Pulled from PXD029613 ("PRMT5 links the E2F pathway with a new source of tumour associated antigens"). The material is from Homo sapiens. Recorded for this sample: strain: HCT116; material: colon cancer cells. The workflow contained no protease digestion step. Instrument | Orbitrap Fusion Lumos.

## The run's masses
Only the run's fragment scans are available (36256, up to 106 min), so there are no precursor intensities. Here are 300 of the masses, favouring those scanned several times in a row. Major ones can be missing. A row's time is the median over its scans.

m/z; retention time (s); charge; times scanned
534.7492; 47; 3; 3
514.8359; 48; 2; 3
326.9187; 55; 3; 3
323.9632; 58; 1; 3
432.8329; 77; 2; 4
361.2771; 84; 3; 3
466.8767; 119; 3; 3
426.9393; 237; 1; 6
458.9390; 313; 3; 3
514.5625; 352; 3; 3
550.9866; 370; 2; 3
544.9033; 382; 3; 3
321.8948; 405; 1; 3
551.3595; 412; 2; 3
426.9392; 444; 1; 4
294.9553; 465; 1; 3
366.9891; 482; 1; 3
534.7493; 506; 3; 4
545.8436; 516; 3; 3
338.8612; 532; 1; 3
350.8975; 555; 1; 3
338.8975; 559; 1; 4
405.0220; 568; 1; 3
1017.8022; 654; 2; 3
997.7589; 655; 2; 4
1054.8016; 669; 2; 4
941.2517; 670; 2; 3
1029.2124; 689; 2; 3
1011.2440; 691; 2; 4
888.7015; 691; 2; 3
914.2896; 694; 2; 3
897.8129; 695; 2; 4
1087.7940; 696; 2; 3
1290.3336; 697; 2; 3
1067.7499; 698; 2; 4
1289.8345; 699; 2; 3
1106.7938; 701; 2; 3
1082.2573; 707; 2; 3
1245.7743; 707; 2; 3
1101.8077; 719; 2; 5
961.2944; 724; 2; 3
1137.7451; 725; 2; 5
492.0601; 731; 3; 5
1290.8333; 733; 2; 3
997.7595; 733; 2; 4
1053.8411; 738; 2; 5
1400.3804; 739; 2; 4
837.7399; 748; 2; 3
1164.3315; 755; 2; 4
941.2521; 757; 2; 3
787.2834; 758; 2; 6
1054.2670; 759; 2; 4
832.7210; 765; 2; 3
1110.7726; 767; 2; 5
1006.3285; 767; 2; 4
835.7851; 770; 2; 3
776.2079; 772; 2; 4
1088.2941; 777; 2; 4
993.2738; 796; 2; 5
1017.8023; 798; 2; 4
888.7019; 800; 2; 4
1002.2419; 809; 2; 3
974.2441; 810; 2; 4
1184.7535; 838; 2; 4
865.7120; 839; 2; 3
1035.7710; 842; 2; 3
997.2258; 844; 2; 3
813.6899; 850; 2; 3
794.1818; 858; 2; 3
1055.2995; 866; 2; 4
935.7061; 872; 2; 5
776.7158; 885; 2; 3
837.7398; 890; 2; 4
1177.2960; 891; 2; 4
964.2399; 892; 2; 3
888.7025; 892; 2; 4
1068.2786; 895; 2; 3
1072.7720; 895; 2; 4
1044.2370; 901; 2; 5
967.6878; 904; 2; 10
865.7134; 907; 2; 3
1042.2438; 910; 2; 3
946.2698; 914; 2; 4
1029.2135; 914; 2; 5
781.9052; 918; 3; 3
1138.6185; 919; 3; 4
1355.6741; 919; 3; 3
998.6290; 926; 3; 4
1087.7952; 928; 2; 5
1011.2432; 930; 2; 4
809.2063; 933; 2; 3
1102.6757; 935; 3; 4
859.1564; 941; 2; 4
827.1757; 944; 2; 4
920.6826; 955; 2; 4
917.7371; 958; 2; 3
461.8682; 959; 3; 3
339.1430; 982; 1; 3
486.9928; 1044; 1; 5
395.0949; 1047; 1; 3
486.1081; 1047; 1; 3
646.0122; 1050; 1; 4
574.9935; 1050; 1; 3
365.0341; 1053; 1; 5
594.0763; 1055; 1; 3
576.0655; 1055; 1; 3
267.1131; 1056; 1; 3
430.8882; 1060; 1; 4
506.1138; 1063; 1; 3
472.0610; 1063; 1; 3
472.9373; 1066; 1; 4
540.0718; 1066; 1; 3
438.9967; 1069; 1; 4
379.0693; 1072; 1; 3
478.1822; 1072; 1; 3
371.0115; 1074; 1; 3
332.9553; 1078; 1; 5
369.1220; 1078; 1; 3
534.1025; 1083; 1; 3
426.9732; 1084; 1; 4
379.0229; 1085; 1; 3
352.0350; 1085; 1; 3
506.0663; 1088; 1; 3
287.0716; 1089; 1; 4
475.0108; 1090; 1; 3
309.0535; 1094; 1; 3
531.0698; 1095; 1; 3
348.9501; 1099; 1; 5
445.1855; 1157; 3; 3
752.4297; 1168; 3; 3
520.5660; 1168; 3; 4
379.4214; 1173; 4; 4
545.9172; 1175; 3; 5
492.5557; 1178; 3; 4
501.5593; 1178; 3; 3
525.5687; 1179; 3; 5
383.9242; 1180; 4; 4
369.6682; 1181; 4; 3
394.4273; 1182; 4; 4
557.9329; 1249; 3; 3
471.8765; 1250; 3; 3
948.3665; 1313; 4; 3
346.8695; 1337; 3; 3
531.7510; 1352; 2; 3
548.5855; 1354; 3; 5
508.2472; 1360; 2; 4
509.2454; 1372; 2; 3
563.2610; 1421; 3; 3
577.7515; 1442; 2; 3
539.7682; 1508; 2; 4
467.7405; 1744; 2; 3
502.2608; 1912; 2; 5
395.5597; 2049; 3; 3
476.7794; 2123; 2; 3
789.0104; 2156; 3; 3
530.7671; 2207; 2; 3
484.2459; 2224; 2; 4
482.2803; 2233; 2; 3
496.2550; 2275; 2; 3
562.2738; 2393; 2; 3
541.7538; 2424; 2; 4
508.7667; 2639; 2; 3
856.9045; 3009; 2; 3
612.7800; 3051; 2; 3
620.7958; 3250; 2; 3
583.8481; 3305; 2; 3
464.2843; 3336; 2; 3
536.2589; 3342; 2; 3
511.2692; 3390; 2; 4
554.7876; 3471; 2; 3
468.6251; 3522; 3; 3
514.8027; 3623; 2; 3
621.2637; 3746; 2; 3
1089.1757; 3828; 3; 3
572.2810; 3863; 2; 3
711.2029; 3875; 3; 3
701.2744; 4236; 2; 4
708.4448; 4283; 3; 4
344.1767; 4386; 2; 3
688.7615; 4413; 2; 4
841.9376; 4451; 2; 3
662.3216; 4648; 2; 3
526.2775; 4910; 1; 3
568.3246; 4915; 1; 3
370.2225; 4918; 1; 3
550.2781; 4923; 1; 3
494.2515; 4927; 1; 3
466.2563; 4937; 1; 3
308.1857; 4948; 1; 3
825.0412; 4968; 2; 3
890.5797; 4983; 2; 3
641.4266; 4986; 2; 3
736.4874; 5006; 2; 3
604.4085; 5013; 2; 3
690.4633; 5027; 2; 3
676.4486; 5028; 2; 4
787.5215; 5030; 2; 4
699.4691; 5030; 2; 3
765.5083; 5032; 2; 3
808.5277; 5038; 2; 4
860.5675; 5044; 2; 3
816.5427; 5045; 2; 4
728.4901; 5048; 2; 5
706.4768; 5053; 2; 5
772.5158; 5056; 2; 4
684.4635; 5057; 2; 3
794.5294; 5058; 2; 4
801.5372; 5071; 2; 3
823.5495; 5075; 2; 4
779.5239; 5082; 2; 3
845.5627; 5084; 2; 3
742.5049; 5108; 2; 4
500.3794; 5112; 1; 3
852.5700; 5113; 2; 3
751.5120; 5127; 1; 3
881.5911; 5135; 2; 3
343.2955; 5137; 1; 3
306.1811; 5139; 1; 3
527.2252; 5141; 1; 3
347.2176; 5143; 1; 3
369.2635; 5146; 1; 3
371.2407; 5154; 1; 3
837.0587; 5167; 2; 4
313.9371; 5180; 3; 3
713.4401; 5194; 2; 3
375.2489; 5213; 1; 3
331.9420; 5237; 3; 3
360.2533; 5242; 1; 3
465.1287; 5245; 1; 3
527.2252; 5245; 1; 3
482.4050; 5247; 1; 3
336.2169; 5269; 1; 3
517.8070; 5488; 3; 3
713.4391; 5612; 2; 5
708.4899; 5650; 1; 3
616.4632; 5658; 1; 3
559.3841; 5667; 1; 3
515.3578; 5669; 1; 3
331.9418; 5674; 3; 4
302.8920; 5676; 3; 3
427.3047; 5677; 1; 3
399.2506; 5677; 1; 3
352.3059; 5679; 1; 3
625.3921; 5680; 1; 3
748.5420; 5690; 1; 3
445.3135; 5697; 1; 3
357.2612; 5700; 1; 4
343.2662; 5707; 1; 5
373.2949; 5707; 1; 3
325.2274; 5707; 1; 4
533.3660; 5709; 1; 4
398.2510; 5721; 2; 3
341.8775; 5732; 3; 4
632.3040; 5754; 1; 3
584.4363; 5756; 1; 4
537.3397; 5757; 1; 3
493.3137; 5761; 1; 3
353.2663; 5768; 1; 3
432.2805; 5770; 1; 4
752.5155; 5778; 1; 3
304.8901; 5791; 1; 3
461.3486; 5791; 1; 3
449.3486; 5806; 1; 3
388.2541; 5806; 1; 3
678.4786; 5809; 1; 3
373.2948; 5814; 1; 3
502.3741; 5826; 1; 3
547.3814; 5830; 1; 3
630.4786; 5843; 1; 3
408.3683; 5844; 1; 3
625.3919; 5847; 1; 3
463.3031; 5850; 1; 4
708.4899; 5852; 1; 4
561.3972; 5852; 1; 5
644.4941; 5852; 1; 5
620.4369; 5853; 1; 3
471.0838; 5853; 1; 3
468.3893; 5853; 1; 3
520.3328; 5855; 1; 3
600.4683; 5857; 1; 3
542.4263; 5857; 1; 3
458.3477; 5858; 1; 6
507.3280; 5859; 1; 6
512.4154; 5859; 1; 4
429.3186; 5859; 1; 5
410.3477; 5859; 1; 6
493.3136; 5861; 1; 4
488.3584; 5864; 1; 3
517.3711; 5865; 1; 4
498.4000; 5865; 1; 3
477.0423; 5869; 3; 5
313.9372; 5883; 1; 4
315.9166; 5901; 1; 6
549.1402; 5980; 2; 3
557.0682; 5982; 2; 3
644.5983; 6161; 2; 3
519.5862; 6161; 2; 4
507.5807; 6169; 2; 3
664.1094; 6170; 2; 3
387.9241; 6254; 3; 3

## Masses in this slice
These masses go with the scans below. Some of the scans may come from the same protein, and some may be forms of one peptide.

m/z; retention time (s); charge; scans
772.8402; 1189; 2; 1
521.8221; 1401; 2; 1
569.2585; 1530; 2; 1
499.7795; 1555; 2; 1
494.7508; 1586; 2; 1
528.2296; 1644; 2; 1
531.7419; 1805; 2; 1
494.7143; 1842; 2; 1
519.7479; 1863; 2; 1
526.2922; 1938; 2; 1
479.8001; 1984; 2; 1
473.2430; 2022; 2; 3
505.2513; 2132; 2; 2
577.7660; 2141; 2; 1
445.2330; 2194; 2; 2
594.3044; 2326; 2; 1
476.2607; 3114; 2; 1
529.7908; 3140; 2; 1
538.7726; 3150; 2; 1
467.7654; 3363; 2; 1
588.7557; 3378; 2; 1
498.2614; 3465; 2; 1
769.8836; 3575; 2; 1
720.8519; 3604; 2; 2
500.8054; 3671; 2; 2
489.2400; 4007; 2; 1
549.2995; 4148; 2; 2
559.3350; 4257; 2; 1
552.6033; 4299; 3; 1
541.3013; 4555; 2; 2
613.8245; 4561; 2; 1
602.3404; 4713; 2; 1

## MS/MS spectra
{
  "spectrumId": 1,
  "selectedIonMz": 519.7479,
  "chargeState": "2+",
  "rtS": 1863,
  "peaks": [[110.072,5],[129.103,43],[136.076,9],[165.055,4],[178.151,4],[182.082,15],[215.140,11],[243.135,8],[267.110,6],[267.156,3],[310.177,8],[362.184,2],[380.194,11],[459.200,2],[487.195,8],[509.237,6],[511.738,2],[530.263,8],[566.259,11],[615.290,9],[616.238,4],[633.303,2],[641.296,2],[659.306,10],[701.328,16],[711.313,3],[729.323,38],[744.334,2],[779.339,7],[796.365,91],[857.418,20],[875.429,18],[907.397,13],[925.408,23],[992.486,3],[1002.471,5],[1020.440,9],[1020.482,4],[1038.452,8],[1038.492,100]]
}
Putative IDs:
1) LEHEGYKY, probability 99%
Peak annotations: 182.08 = y1; 310.18 = y2; 530.26 = y4; 659.31 = y5; 796.37 = y6; 925.41 = y7; 243.14 = b2; 380.19 = b3; 509.24 = b4; 566.26 = b5; 729.32 = b6; 857.42 = b7; 641.30 = y5-H2O; 779.34 = y6-NH3; 907.40 = y7-H2O; 362.18 = b3-H2O; 711.31 = b6-H2O; 215.14 = a2; 701.33 = a6; 1038.49 = p; 267.11 = EH internal; 487.20 = HEGY internal; 110.07 = imm. H; 136.08 = imm. Y

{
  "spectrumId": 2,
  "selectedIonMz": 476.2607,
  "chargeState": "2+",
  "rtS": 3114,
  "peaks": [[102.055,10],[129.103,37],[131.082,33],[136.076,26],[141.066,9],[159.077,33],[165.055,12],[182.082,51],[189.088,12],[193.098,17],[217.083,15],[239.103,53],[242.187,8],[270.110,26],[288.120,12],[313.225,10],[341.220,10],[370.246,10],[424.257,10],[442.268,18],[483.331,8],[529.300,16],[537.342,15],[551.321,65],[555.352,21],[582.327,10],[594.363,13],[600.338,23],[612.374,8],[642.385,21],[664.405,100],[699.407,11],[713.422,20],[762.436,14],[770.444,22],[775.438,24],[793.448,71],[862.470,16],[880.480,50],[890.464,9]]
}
Putative IDs:
1) ASELKALGY, probability 99%
Peak annotations: 182.08 = y1; 239.10 = y2; 551.32 = y5; 664.41 = y6; 793.45 = y7; 880.48 = y8; 159.08 = b2; 288.12 = b3; 529.30 = b5; 600.34 = b6; 713.42 = b7; 770.44 = b8; 775.44 = y7-H2O; 862.47 = y8-H2O; 141.07 = b2-H2O; 270.11 = b3-H2O; 582.33 = b6-H2O; 131.08 = a2; 189.09 = SE-CO internal; 217.08 = SE internal; 242.19 = LK internal; 313.23 = LKA internal; 370.25 = KALG internal; 442.27 = ELKA internal; 102.06 = imm. E; 136.08 = imm. Y

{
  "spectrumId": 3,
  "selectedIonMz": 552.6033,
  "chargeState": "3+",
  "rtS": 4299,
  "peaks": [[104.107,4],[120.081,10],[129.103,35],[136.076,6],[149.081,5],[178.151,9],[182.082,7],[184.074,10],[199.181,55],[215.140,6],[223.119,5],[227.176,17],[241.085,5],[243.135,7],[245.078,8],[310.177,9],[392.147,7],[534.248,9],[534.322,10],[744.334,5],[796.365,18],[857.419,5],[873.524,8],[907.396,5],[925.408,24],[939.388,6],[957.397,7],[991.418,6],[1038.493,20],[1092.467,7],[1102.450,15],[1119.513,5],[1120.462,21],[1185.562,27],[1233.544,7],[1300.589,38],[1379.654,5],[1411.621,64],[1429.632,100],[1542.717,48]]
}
Relative to scan 1, the neutral mass is about 617.31 Da heavier. The peaks in common include that scan's y1, y2, y6 and y7.
Putative IDs:
1) LLEDFLEHEGYKY, probability 99%
Peak annotations: 182.08 = y1; 310.18 = y2; 796.37 = y6; 925.41 = y7; 1038.49 = y8; 1185.56 = y9; 1300.59 = y10; 1429.63 = y11; 1542.72 = y12; 227.18 = b2; 907.40 = y7-H2O; 1411.62 = y11-H2O; 199.18 = a2; 215.14 = LE-CO internal; 243.14 = LE internal; 245.08 = ED internal; 392.15 = EDF internal; 120.08 = imm. F; 136.08 = imm. Y

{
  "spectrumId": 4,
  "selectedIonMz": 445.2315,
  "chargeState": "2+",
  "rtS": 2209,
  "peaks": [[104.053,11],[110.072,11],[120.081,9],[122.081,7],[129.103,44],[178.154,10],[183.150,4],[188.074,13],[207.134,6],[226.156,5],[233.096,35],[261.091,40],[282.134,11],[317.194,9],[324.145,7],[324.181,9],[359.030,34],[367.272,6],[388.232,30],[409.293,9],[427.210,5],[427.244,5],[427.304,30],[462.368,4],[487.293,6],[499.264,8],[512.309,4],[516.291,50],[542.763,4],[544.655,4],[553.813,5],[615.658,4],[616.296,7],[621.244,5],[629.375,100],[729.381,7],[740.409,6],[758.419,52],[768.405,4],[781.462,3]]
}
Putative IDs:
1) MELQAARA, probability 99%
Peak annotations: 317.19 = y3; 388.23 = y4; 516.29 = y5; 629.38 = y6; 758.42 = y7; 261.09 = b2; 499.26 = y5-NH3; 740.41 = y7-H2O; 233.10 = a2; 427.24 = QAAR internal; 104.05 = imm. M

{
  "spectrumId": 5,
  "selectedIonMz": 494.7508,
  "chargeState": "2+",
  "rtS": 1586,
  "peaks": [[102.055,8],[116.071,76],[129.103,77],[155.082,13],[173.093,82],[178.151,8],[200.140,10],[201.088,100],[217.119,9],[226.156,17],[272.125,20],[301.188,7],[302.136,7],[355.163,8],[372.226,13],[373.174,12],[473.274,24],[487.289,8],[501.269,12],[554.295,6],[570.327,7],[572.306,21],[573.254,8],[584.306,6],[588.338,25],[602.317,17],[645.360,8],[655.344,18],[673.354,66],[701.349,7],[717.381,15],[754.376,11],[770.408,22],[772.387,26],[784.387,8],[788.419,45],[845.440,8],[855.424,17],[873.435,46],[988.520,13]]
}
Putative IDs:
1) AEAETAKATP, probability 99%
Peak annotations: 116.07 = y1; 217.12 = y2; 487.29 = y5; 588.34 = y6; 717.38 = y7; 788.42 = y8; 201.09 = b2; 272.13 = b3; 573.25 = b6; 701.35 = b7; 772.39 = b8; 873.44 = b9; 570.33 = y6-H2O; 770.41 = y8-H2O; 754.38 = b8-H2O; 855.42 = b9-H2O; 173.09 = a2; 673.35 = a7; 845.44 = a9; 200.14 = AK internal; 301.19 = TAK internal; 302.14 = AET internal; 372.23 = TAKA internal; 373.17 = AETA internal; 102.06 = imm. E

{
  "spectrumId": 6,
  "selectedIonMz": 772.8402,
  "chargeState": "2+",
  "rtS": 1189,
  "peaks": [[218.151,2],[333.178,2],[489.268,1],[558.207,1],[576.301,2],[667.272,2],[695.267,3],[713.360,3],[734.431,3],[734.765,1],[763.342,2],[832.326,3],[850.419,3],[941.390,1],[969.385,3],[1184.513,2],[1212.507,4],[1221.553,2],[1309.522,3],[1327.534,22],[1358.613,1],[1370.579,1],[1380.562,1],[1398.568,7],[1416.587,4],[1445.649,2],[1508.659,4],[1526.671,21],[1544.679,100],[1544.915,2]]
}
Putative IDs: no peptide assigned

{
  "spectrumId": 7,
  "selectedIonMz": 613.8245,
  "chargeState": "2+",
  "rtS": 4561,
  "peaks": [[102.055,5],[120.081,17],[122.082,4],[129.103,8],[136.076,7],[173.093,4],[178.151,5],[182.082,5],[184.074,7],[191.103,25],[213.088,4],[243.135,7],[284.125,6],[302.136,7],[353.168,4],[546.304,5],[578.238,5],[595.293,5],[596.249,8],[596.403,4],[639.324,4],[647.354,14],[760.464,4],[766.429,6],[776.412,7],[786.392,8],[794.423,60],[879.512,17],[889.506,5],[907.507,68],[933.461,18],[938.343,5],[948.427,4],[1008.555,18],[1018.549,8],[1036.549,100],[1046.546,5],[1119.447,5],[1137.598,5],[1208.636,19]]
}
Putative IDs:
1) RLFETFLETA, probability 99%
Peak annotations: 191.10 = y2; 546.30 = b4; 647.35 = b5; 794.42 = b6; 907.51 = b7; 1036.55 = b8; 1137.60 = b9; 173.09 = y2-H2O; 302.14 = y3-H2O; 776.41 = b6-H2O; 1018.55 = b8-H2O; 766.43 = a6; 879.51 = a7; 1008.56 = a8; 243.14 = LE internal; 102.06 = imm. E; 120.08 = imm. F

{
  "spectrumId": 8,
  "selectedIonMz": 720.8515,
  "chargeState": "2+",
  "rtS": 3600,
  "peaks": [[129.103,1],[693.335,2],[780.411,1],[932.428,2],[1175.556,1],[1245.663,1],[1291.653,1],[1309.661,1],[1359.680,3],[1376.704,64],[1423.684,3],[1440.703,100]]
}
Putative IDs:
1) RM(+15.99)LEDRDLFVM, probability 90%
Peak annotations: 780.41 = y6; 932.43 = b7; 1291.65 = b10; 1175.56 = b9-NH3; 1440.70 = p

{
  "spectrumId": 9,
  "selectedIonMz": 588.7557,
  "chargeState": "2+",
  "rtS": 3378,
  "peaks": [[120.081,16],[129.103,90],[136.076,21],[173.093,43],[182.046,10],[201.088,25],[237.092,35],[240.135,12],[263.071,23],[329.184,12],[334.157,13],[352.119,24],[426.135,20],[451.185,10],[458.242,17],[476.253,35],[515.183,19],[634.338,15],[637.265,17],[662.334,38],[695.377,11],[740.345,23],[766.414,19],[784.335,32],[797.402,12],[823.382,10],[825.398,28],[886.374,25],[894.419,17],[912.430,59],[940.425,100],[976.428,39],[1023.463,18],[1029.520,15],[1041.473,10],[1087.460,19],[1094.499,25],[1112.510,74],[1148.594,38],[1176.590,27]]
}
Putative IDs:
1) AEKFWYDM(+15.99)A, probability 99%
Peak annotations: 237.09 = y2; 352.12 = y3; 515.18 = y4; 976.43 = y7; 201.09 = b2; 329.18 = b3; 476.25 = b4; 662.33 = b5; 825.40 = b6; 940.43 = b7; 1087.46 = b8; 451.19 = y4-CH4SO; 637.27 = y5-CH4SO; 784.34 = y6-CH4SO; 1041.47 = y8-CH4SO; 458.24 = b4-H2O; 1023.46 = b8-CH4SO; 173.09 = a2; 634.34 = a5; 797.40 = a6; 912.43 = a7; 263.07 = DM(+15.99) internal; 334.16 = FW internal; 426.14 = YDM(+15.99) internal; 120.08 = imm. F; 136.08 = imm. Y

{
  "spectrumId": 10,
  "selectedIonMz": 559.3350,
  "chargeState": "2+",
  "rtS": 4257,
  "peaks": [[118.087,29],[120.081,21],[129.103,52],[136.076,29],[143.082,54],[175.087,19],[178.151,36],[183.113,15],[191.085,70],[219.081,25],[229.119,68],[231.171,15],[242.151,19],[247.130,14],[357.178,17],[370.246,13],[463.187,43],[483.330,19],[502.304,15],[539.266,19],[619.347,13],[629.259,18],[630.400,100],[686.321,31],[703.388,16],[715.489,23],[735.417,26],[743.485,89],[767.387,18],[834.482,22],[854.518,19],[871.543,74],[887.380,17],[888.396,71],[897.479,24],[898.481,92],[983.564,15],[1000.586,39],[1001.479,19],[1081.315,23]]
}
Putative IDs:
1) KLQLFIQEV, probability 99%
Peak annotations: 118.09 = y1; 247.13 = y2; 370.25 = b3; 483.33 = b4; 630.40 = b5; 743.49 = b6; 871.54 = b7; 1000.59 = b8; 229.12 = y2-H2O; 357.18 = y3-H2O; 854.52 = b7-NH3; 983.56 = b8-NH3; 715.49 = a6; 502.30 = LQLF internal; 120.08 = imm. F

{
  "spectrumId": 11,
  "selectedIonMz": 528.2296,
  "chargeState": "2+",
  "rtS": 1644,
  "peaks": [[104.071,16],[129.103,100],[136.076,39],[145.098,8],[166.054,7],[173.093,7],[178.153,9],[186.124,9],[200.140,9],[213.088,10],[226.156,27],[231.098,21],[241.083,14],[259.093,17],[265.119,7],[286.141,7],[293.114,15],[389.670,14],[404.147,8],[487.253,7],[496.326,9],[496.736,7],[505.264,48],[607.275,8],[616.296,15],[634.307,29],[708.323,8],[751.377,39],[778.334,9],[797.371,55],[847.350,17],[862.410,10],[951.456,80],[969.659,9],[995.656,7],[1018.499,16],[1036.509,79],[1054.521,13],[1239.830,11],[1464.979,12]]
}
Putative IDs:
1) EEYEGKETA, probability 90%
Peak annotations: 505.26 = y5; 634.31 = y6; 797.37 = y7; 259.09 = b2; 173.09 = y2-H2O; 487.25 = y5-H2O; 616.30 = y6-H2O; 241.08 = b2-H2O; 404.15 = b3-H2O; 847.35 = b7-H2O; 231.10 = a2; 136.08 = imm. Y

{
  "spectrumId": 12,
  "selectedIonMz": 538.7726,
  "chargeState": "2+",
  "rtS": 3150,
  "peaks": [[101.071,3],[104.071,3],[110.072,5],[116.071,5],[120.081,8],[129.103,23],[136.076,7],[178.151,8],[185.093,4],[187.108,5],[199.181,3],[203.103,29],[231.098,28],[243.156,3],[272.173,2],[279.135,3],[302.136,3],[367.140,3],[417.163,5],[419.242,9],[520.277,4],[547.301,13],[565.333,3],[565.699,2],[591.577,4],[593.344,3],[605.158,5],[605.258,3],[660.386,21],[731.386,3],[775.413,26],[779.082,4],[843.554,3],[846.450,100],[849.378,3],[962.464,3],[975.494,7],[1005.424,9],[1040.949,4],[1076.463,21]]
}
Putative IDs:
1) TEADLQFRP, probability 99%
Peak annotations: 116.07 = y1; 272.17 = y2; 419.24 = y3; 547.30 = y4; 660.39 = y5; 775.41 = y6; 846.45 = y7; 975.49 = y8; 231.10 = b2; 302.14 = b3; 417.16 = b4; 203.10 = a2; 101.07 = imm. Q; 120.08 = imm. F

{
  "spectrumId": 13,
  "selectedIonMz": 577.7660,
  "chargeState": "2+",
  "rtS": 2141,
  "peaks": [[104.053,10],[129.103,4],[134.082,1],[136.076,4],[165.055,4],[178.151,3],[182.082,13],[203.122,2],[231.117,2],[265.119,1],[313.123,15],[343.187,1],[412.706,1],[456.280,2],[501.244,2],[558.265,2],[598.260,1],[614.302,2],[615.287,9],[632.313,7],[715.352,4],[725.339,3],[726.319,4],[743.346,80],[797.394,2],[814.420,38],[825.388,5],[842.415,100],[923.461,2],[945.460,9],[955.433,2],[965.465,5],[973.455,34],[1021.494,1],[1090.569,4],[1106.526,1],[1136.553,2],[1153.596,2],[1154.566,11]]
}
Putative IDs:
1) RTENGGQVMY, probability 99%
Peak annotations: 182.08 = y1; 313.12 = y2; 501.24 = b4; 558.27 = b5; 615.29 = b6; 743.35 = b7; 842.42 = b8; 973.46 = b9; 598.26 = b6-NH3; 725.34 = b7-H2O; 726.32 = b7-NH3; 825.39 = b8-NH3; 412.71 = b8-H2O 2+; 715.35 = a7; 814.42 = a8; 945.46 = a9; 203.12 = VM-CO internal; 231.12 = VM internal; 104.05 = imm. M; 136.08 = imm. Y

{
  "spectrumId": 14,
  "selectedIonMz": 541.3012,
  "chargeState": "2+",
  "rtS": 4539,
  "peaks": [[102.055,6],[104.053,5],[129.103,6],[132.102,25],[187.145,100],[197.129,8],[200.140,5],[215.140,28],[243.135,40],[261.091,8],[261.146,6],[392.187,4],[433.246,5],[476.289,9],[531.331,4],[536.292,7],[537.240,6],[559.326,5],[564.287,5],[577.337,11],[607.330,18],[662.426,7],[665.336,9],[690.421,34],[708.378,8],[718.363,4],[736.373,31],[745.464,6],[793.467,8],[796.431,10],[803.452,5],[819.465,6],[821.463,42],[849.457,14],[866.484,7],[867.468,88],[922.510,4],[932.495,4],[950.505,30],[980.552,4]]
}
Putative IDs:
1) TLAKYLMEL, probability 99%
Peak annotations: 132.10 = y1; 261.15 = y2; 392.19 = y3; 796.43 = y6; 867.47 = y7; 980.55 = y8; 215.14 = b2; 577.34 = b5; 690.42 = b6; 821.46 = b7; 950.51 = b8; 243.14 = y2-H2O; 849.46 = y7-H2O; 197.13 = b2-H2O; 559.33 = b5-H2O; 803.45 = b7-H2O; 932.50 = b8-H2O; 187.15 = a2; 662.43 = a6; 793.47 = a7; 922.51 = a8; 200.14 = AK internal; 261.09 = ME internal; 476.29 = LAKY internal; 536.29 = KYLM internal; 537.24 = YLME internal; 102.06 = imm. E; 104.05 = imm. M

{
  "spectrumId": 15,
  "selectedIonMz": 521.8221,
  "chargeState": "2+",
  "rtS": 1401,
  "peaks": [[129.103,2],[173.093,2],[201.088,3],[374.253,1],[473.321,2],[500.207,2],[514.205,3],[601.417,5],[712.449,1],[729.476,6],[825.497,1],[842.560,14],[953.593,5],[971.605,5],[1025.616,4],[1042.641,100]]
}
Putative IDs:
1) AELQKVRKA, probability 99%
Peak annotations: 374.25 = y3; 473.32 = y4; 601.42 = y5; 729.48 = y6; 842.56 = y7; 971.61 = y8; 201.09 = b2; 825.50 = b7; 953.59 = b8; 712.45 = y6-NH3; 173.09 = a2; 1042.64 = p

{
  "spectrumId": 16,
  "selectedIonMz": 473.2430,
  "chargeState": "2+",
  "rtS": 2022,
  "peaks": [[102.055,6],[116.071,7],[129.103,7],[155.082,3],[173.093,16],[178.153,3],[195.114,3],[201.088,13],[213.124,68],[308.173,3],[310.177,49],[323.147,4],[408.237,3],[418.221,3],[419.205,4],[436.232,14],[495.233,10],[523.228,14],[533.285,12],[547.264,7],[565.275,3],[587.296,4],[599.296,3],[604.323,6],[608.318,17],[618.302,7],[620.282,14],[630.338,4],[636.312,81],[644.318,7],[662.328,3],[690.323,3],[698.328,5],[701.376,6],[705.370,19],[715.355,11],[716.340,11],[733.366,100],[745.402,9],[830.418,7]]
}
Putative IDs:
1) AEQGHLPPP, probability 95%
Peak annotations: 116.07 = y1; 213.12 = y2; 310.18 = y3; 745.40 = y7; 201.09 = b2; 523.23 = b5; 636.31 = b6; 733.37 = b7; 830.42 = b8; 195.11 = y2-H2O; 618.30 = b6-H2O; 715.36 = b7-H2O; 716.34 = b7-NH3; 173.09 = a2; 495.23 = a5; 608.32 = a6; 705.37 = a7; 308.17 = GHL internal; 323.15 = QGH internal; 436.23 = QGHL internal; 102.06 = imm. E

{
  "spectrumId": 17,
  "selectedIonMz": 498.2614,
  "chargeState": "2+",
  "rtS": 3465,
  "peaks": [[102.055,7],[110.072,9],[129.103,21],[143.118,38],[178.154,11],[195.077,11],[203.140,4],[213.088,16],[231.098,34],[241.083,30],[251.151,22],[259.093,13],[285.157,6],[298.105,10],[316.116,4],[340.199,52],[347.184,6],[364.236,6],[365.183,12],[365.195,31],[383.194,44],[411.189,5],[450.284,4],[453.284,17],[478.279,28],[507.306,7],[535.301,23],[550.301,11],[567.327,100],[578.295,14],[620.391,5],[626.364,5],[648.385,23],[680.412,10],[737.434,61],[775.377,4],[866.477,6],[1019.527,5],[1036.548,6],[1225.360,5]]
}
Putative IDs:
1) EEGINIHLA, probability 99%
Peak annotations: 203.14 = y2; 340.20 = y3; 453.28 = y4; 567.33 = y5; 680.41 = y6; 737.43 = y7; 866.48 = y8; 259.09 = b2; 316.12 = b3; 550.30 = y5-NH3; 241.08 = b2-H2O; 298.11 = b3-H2O; 411.19 = b4-H2O; 775.38 = b7-H2O; 102.06 = a1; 231.10 = a2; 251.15 = IH internal; 285.16 = GIN internal; 364.24 = IHL internal; 365.20 = NIH internal; 478.28 = INIH internal; 110.07 = imm. H

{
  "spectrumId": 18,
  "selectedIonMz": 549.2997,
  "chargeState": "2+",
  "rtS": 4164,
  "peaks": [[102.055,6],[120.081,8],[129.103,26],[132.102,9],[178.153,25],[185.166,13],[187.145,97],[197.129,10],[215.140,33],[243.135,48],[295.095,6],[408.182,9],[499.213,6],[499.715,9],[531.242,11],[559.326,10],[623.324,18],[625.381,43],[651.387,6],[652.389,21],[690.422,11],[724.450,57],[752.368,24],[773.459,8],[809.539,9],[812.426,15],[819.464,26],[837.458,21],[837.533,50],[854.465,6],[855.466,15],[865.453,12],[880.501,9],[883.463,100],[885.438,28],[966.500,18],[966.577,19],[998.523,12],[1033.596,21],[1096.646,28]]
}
Compared with scan 14, the neutral mass is about 16.00 Da heavier. Shared peaks include scan 14's b2, b6 and y1. Shifted by that mass: scan 14's b7 to 837.46, b8 to 966.50, y3 to 408.18, y6 to 812.43, y7 to 883.46.
Putative IDs:
1) TLAKYLM(+15.99)EL, probability 99%
Peak annotations: 132.10 = y1; 408.18 = y3; 812.43 = y6; 883.46 = y7; 215.14 = b2; 690.42 = b6; 837.46 = b7; 966.50 = b8; 243.14 = y2-H2O; 819.46 = y7-CH4SO; 865.45 = y7-H2O; 197.13 = b2-H2O; 559.33 = b5-H2O; 773.46 = b7-CH4SO; 187.15 = a2; 102.06 = imm. E

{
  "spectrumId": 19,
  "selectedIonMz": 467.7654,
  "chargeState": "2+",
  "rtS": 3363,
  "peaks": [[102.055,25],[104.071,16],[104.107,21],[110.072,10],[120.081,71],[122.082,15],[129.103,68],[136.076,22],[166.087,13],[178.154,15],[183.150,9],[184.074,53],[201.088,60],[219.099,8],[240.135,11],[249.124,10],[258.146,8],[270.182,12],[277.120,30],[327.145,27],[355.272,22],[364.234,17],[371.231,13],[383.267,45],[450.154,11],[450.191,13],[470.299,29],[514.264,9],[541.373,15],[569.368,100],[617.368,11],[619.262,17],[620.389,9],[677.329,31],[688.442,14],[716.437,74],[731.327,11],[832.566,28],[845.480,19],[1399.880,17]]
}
Putative IDs:
1) KEIVVFEA, probability 99%
Peak annotations: 219.10 = y2; 258.15 = b2; 371.23 = b3; 470.30 = b4; 569.37 = b5; 716.44 = b6; 845.48 = b7; 201.09 = y2-H2O; 240.14 = b2-H2O; 541.37 = a5; 688.44 = a6; 102.06 = imm. E; 120.08 = imm. F

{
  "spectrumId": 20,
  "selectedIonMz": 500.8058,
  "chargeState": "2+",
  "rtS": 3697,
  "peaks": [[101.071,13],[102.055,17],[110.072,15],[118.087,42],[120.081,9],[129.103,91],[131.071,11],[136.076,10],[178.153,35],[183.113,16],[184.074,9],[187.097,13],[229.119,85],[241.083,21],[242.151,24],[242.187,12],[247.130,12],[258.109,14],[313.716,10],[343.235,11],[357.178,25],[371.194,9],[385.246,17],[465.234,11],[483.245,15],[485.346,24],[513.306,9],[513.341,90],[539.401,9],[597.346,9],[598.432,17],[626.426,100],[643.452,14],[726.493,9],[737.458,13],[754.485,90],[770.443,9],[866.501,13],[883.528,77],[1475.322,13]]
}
Putative IDs:
1) KLTGILQEV, probability 99%
Peak annotations: 118.09 = y1; 247.13 = y2; 242.19 = b2; 343.24 = b3; 513.34 = b5; 626.43 = b6; 313.72 = b6 2+; 754.49 = b7; 883.53 = b8; 229.12 = y2-H2O; 357.18 = y3-H2O; 737.46 = b7-NH3; 866.50 = b8-NH3; 485.35 = a5; 598.43 = a6; 726.49 = a7; 242.15 = LQ internal; 258.11 = QE internal; 371.19 = LQE internal; 385.25 = LTGI internal; 101.07 = imm. Q; 102.06 = imm. E

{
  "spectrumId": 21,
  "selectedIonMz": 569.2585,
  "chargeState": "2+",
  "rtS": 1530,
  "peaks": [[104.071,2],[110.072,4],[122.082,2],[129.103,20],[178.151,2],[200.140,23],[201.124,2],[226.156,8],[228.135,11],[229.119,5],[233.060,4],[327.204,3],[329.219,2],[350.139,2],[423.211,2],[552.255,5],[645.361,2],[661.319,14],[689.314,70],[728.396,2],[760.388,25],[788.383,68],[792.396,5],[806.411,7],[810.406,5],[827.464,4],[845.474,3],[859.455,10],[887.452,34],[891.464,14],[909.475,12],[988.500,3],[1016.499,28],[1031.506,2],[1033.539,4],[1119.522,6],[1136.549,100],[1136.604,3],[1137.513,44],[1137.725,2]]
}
Putative IDs:
1) REHEHVVEC, probability 99%
Peak annotations: 350.14 = y3; 423.21 = b3; 552.26 = b4; 689.31 = b5; 788.38 = b6; 887.45 = b7; 1016.50 = b8; 233.06 = y2-H2O; 661.32 = a5; 760.39 = a6; 859.46 = a7; 988.50 = a8; 1137.51 = p; 110.07 = imm. H

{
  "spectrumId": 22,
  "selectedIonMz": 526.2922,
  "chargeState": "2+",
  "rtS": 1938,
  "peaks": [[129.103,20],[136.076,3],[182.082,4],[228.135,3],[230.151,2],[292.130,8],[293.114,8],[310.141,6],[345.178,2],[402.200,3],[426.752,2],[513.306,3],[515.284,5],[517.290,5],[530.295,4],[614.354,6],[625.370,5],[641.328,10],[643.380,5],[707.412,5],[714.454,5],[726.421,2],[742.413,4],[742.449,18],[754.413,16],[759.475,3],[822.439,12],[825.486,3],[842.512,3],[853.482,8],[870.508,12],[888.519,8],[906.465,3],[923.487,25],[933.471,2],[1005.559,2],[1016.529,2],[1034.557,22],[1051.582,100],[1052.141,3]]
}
Putative IDs:
1) KTDGKIVQY, probability 99%
Peak annotations: 182.08 = y1; 310.14 = y2; 707.41 = y6; 822.44 = y7; 923.49 = y8; 230.15 = b2; 345.18 = b3; 402.20 = b4; 530.30 = b5; 643.38 = b6; 742.45 = b7; 870.51 = b8; 292.13 = y2-H2O; 293.11 = y2-NH3; 906.47 = y8-NH3; 625.37 = b6-H2O; 853.48 = b8-NH3; 426.75 = b8-H2O 2+; 714.45 = a7; 842.51 = a8; 517.29 = p-H2O 2+; 1051.58 = p; 136.08 = imm. Y

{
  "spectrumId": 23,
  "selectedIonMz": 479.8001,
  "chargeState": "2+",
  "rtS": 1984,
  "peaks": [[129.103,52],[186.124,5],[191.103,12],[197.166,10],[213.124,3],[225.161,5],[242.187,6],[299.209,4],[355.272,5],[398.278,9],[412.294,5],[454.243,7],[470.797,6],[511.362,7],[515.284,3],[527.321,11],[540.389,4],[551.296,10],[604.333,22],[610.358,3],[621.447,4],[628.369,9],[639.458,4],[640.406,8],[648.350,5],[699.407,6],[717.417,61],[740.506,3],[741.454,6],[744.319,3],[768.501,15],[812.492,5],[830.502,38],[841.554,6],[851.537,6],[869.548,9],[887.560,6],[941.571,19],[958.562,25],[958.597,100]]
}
Putative IDs:
1) KLLGKVETA, probability 99%
Peak annotations: 191.10 = y2; 604.33 = y6; 717.42 = y7; 830.50 = y8; 242.19 = b2; 355.27 = b3; 412.29 = b4; 540.39 = b5; 639.46 = b6; 768.50 = b7; 869.55 = b8; 699.41 = y7-H2O; 812.49 = y8-H2O; 225.16 = b2-NH3; 621.45 = b6-H2O; 851.54 = b8-H2O; 740.51 = a7; 841.55 = a8; 470.80 = p-H2O 2+; 958.60 = p; 186.12 = GK internal; 299.21 = LGK internal; 398.28 = LGKV internal

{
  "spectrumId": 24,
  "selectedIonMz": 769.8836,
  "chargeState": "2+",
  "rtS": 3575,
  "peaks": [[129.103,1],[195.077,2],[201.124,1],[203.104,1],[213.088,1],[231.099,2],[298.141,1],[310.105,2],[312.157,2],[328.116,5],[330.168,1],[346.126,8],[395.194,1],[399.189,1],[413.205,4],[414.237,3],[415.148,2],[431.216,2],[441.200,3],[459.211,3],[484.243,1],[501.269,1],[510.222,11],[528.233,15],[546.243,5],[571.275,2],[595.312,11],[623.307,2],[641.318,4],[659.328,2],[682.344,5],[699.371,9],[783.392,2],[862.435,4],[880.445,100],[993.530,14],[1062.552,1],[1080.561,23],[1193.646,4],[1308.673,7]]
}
Putative IDs:
1) ETDLSIPTSPTSKY, probability 99%
Peak annotations: 595.31 = y5; 682.34 = y6; 783.39 = y7; 880.45 = y8; 993.53 = y9; 1080.56 = y10; 1193.65 = y11; 1308.67 = y12; 231.10 = b2; 346.13 = b3; 459.21 = b4; 546.24 = b5; 659.33 = b6; 862.44 = y8-H2O; 1062.55 = y10-H2O; 213.09 = b2-H2O; 328.12 = b3-H2O; 441.20 = b4-H2O; 528.23 = b5-H2O; 641.32 = b6-H2O; 203.10 = a2; 431.22 = a4; 201.12 = LS internal; 312.16 = TDL-H2O internal; 330.17 = TDL internal; 414.24 = PTSK internal; 484.24 = PTSPT internal; 571.28 = PTSPTS internal

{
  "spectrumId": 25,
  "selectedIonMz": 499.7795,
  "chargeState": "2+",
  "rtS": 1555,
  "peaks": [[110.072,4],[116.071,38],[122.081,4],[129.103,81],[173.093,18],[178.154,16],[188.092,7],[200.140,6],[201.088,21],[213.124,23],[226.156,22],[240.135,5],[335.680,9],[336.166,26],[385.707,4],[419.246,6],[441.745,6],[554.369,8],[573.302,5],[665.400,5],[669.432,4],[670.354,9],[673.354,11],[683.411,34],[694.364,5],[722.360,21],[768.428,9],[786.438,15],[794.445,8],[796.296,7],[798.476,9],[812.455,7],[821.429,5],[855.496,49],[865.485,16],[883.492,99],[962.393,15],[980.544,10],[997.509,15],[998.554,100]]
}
Putative IDs:
1) AEEKSKPIP, probability 99%
Peak annotations: 116.07 = y1; 669.43 = y6; 798.48 = y7; 201.09 = b2; 673.35 = b6; 385.71 = b7 2+; 883.49 = b8; 865.49 = b8-H2O; 173.09 = a2; 855.50 = a8; 998.55 = p

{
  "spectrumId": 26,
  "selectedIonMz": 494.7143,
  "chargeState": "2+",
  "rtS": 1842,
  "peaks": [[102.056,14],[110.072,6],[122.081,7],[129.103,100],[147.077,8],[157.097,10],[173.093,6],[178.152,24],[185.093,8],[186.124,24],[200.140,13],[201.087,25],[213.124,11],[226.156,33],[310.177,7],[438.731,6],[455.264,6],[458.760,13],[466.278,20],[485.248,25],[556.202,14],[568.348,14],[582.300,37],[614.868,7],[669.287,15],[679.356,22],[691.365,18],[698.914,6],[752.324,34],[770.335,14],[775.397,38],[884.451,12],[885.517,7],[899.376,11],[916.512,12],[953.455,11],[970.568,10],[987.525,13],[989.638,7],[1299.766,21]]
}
Putative IDs:
1) SEHSDLTEA, probability 98%
Peak annotations: 556.20 = b5; 669.29 = b6; 770.34 = b7; 899.38 = b8; 201.09 = y2-H2O; 752.32 = b7-H2O; 102.06 = imm. E; 110.07 = imm. H

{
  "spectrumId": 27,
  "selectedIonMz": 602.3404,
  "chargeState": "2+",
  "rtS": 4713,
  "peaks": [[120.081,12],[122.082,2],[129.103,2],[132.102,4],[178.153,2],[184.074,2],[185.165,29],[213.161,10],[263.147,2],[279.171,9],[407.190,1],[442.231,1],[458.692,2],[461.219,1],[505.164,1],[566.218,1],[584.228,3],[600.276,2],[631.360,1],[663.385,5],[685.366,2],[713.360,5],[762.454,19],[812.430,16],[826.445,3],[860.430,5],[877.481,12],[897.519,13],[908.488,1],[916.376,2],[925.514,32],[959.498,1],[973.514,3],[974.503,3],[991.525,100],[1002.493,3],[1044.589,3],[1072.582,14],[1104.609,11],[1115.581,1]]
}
Putative IDs:
1) VINDVRDIFL, probability 99%
Peak annotations: 132.10 = y1; 279.17 = y2; 663.39 = y5; 762.45 = y6; 877.48 = y7; 991.53 = y8; 1104.61 = y9; 213.16 = b2; 442.23 = b4; 812.43 = b7; 925.51 = b8; 1072.58 = b9; 973.51 = y8-H2O; 974.50 = y8-NH3; 908.49 = b8-NH3; 185.17 = a2; 897.52 = a8; 1044.59 = a9; 120.08 = imm. F

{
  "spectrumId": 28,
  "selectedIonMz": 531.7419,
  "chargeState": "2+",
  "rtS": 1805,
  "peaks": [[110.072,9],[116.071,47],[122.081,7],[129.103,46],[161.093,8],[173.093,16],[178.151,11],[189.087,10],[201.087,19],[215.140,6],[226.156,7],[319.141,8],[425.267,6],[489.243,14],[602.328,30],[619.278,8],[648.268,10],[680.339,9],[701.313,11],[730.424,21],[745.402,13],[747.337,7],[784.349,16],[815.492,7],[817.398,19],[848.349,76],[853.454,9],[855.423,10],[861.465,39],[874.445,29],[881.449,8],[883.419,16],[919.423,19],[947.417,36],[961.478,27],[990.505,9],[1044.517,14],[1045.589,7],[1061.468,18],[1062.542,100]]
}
Putative IDs:
1) AEQKDEM(+15.99)VP, probability 98%
Peak annotations: 116.07 = y1; 215.14 = y2; 201.09 = b2; 701.31 = b6; 848.35 = b7; 947.42 = b8; 784.35 = b7-CH4SO; 883.42 = b8-CH4SO; 173.09 = a2; 919.42 = a8

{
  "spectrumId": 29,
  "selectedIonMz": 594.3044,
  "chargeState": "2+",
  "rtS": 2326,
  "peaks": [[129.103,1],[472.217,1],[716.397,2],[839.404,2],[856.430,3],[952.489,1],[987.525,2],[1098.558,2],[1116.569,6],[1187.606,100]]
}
Putative IDs:
1) AERDLRDIEA, probability 98%
Peak annotations: 716.40 = y6; 987.53 = y8; 1116.57 = y9; 472.22 = b4; 856.43 = b7; 1098.56 = b9; 839.40 = b7-NH3; 952.49 = b8-NH3; 1187.61 = p

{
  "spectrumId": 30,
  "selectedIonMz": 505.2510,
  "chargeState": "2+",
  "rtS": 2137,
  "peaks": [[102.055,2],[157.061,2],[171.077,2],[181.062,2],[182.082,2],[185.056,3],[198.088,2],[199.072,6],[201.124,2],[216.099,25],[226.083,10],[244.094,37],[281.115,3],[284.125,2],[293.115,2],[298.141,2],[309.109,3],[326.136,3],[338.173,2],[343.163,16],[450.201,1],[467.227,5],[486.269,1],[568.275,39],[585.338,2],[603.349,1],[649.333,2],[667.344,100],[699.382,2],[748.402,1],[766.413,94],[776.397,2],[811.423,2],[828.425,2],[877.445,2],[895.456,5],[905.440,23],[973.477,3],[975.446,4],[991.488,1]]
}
Putative IDs:
1) NEVVTREY, probability 99%
Peak annotations: 182.08 = y1; 467.23 = y3; 568.28 = y4; 667.34 = y5; 766.41 = y6; 895.46 = y7; 244.09 = b2; 343.16 = b3; 699.38 = b6; 828.43 = b7; 293.12 = y2-H2O; 450.20 = y3-NH3; 649.33 = y5-H2O; 748.40 = y6-H2O; 877.45 = y7-H2O; 226.08 = b2-H2O; 326.14 = b3-NH3; 216.10 = a2; 201.12 = VT internal; 486.27 = VTRE internal; 102.06 = imm. E

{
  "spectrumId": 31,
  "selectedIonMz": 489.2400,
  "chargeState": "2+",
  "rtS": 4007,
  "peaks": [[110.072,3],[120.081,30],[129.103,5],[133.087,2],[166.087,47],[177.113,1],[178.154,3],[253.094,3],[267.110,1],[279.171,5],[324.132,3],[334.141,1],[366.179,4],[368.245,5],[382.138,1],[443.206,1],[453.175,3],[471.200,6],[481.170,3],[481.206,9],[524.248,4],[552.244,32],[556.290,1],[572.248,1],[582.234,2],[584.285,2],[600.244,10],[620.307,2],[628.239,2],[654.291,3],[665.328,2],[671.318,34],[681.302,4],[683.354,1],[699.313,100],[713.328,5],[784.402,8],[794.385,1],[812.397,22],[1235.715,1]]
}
Putative IDs:
1) VEHDAFIF, probability 99%
Peak annotations: 166.09 = y1; 279.17 = y2; 366.18 = b3; 481.21 = b4; 552.24 = b5; 699.31 = b6; 812.40 = b7; 681.30 = b6-H2O; 794.39 = b7-H2O; 524.25 = a5; 671.32 = a6; 784.40 = a7; 253.09 = HD internal; 267.11 = EH internal; 324.13 = HDA internal; 334.14 = DAF internal; 382.14 = EHD internal; 453.18 = EHDA internal; 471.20 = HDAF internal; 110.07 = imm. H; 120.08 = imm. F

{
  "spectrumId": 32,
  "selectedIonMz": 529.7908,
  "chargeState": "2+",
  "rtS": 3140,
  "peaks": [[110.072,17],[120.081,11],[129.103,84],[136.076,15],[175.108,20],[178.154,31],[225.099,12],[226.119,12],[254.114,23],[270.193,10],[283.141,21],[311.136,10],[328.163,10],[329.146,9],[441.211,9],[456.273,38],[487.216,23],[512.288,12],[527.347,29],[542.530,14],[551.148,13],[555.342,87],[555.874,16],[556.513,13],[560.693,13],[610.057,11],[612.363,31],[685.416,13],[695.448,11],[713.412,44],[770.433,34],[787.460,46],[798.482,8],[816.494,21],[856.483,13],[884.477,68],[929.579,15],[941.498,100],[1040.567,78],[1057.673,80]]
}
Putative IDs:
1) RLWVGTGNGV, probability 99%
Peak annotations: 175.11 = y2; 270.19 = b2; 456.27 = b3; 555.34 = b4; 612.36 = b5; 713.41 = b6; 770.43 = b7; 884.48 = b8; 941.50 = b9; 328.16 = y4-H2O; 329.15 = y4-NH3; 487.22 = y6-NH3; 527.35 = a4; 685.42 = a6; 856.48 = a8

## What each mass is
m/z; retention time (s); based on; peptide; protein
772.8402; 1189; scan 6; unknown; -
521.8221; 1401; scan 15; AELQKVRKA; EIF3A
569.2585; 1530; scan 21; REHEHVVEC; PAFAH1B1
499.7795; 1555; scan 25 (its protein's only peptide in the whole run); AEEKSKPIP; DNM1L (rests on one peptide)
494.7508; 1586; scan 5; AEAETAKATP; TCOF1
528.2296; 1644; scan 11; EEYEGKETA; CSTF3
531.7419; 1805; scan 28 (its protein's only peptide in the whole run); AEQKDEM(+15.99)VP; RCC2 (rests on one peptide)
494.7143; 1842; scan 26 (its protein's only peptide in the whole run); SEHSDLTEA; USP53 (rests on one peptide)
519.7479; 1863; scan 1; LEHEGYKY; CHD4
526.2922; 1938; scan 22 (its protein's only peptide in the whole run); KTDGKIVQY; BRAP (rests on one peptide)
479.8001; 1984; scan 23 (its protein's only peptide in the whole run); KLLGKVETA; TTI2 (rests on one peptide)
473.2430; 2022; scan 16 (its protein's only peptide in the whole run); AEQGHLPPP; NEDD4L (rests on one peptide)
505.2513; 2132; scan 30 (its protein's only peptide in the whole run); NEVVTREY; RPL31 (rests on one peptide)
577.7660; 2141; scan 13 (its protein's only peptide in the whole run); RTENGGQVMY; USF1 (rests on one peptide)
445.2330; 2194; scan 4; MELQAARA; EPHA2
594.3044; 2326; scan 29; AERDLRDIEA; SBNO2
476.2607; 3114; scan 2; ASELKALGY; CSTF3
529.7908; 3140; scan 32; RLWVGTGNGV; SPAG9 (or a close relative)
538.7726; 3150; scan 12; TEADLQFRP; PSMD3
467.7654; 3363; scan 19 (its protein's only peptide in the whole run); KEIVVFEA; BTBD3 (rests on one peptide)
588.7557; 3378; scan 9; AEKFWYDM(+15.99)A; MACF1
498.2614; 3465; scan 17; EEGINIHLA; CSTF3
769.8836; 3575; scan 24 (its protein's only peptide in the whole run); ETDLSIPTSPTSKY; PARPBP (rests on one peptide)
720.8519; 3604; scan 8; RM(+15.99)LEDRDLFVM; EIF3A
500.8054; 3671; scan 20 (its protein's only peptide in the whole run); KLTGILQEV; KIF1C (rests on one peptide)
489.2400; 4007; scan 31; VEHDAFIF; NUP160
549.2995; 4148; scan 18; TLAKYLM(+15.99)EL; CCNB1 (or a close relative)
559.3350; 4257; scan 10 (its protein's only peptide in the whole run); KLQLFIQEV; COG7 (rests on one peptide)
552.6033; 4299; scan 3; LLEDFLEHEGYKY; CHD4
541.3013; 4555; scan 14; TLAKYLMEL; CCNB1 (or a close relative)
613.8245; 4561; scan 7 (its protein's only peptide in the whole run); RLFETFLETA; XKR8 (rests on one peptide)
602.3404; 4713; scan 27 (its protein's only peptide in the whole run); VINDVRDIFL; GTF2A1 (rests on one peptide)

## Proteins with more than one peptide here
- Scans 1 and 3: 2 peptides of Chromodomain-helicase-DNA-binding protein 4 (CHD4, Q14839). These scans cover residues 1081-1093 of its 1912 residues.
- Scans 2, 11 and 17: 3 peptides of Cleavage stimulation factor subunit 3 (CSTF3, Q12996). These scans cover residues 194-202, 514-522 and 538-546 of its 717 residues.
- Scans 8 and 15: 2 peptides of Eukaryotic translation initiation factor 3 subunit A (EIF3A, Q14152). These scans cover residues 599-607 and 752-762 of its 1382 residues.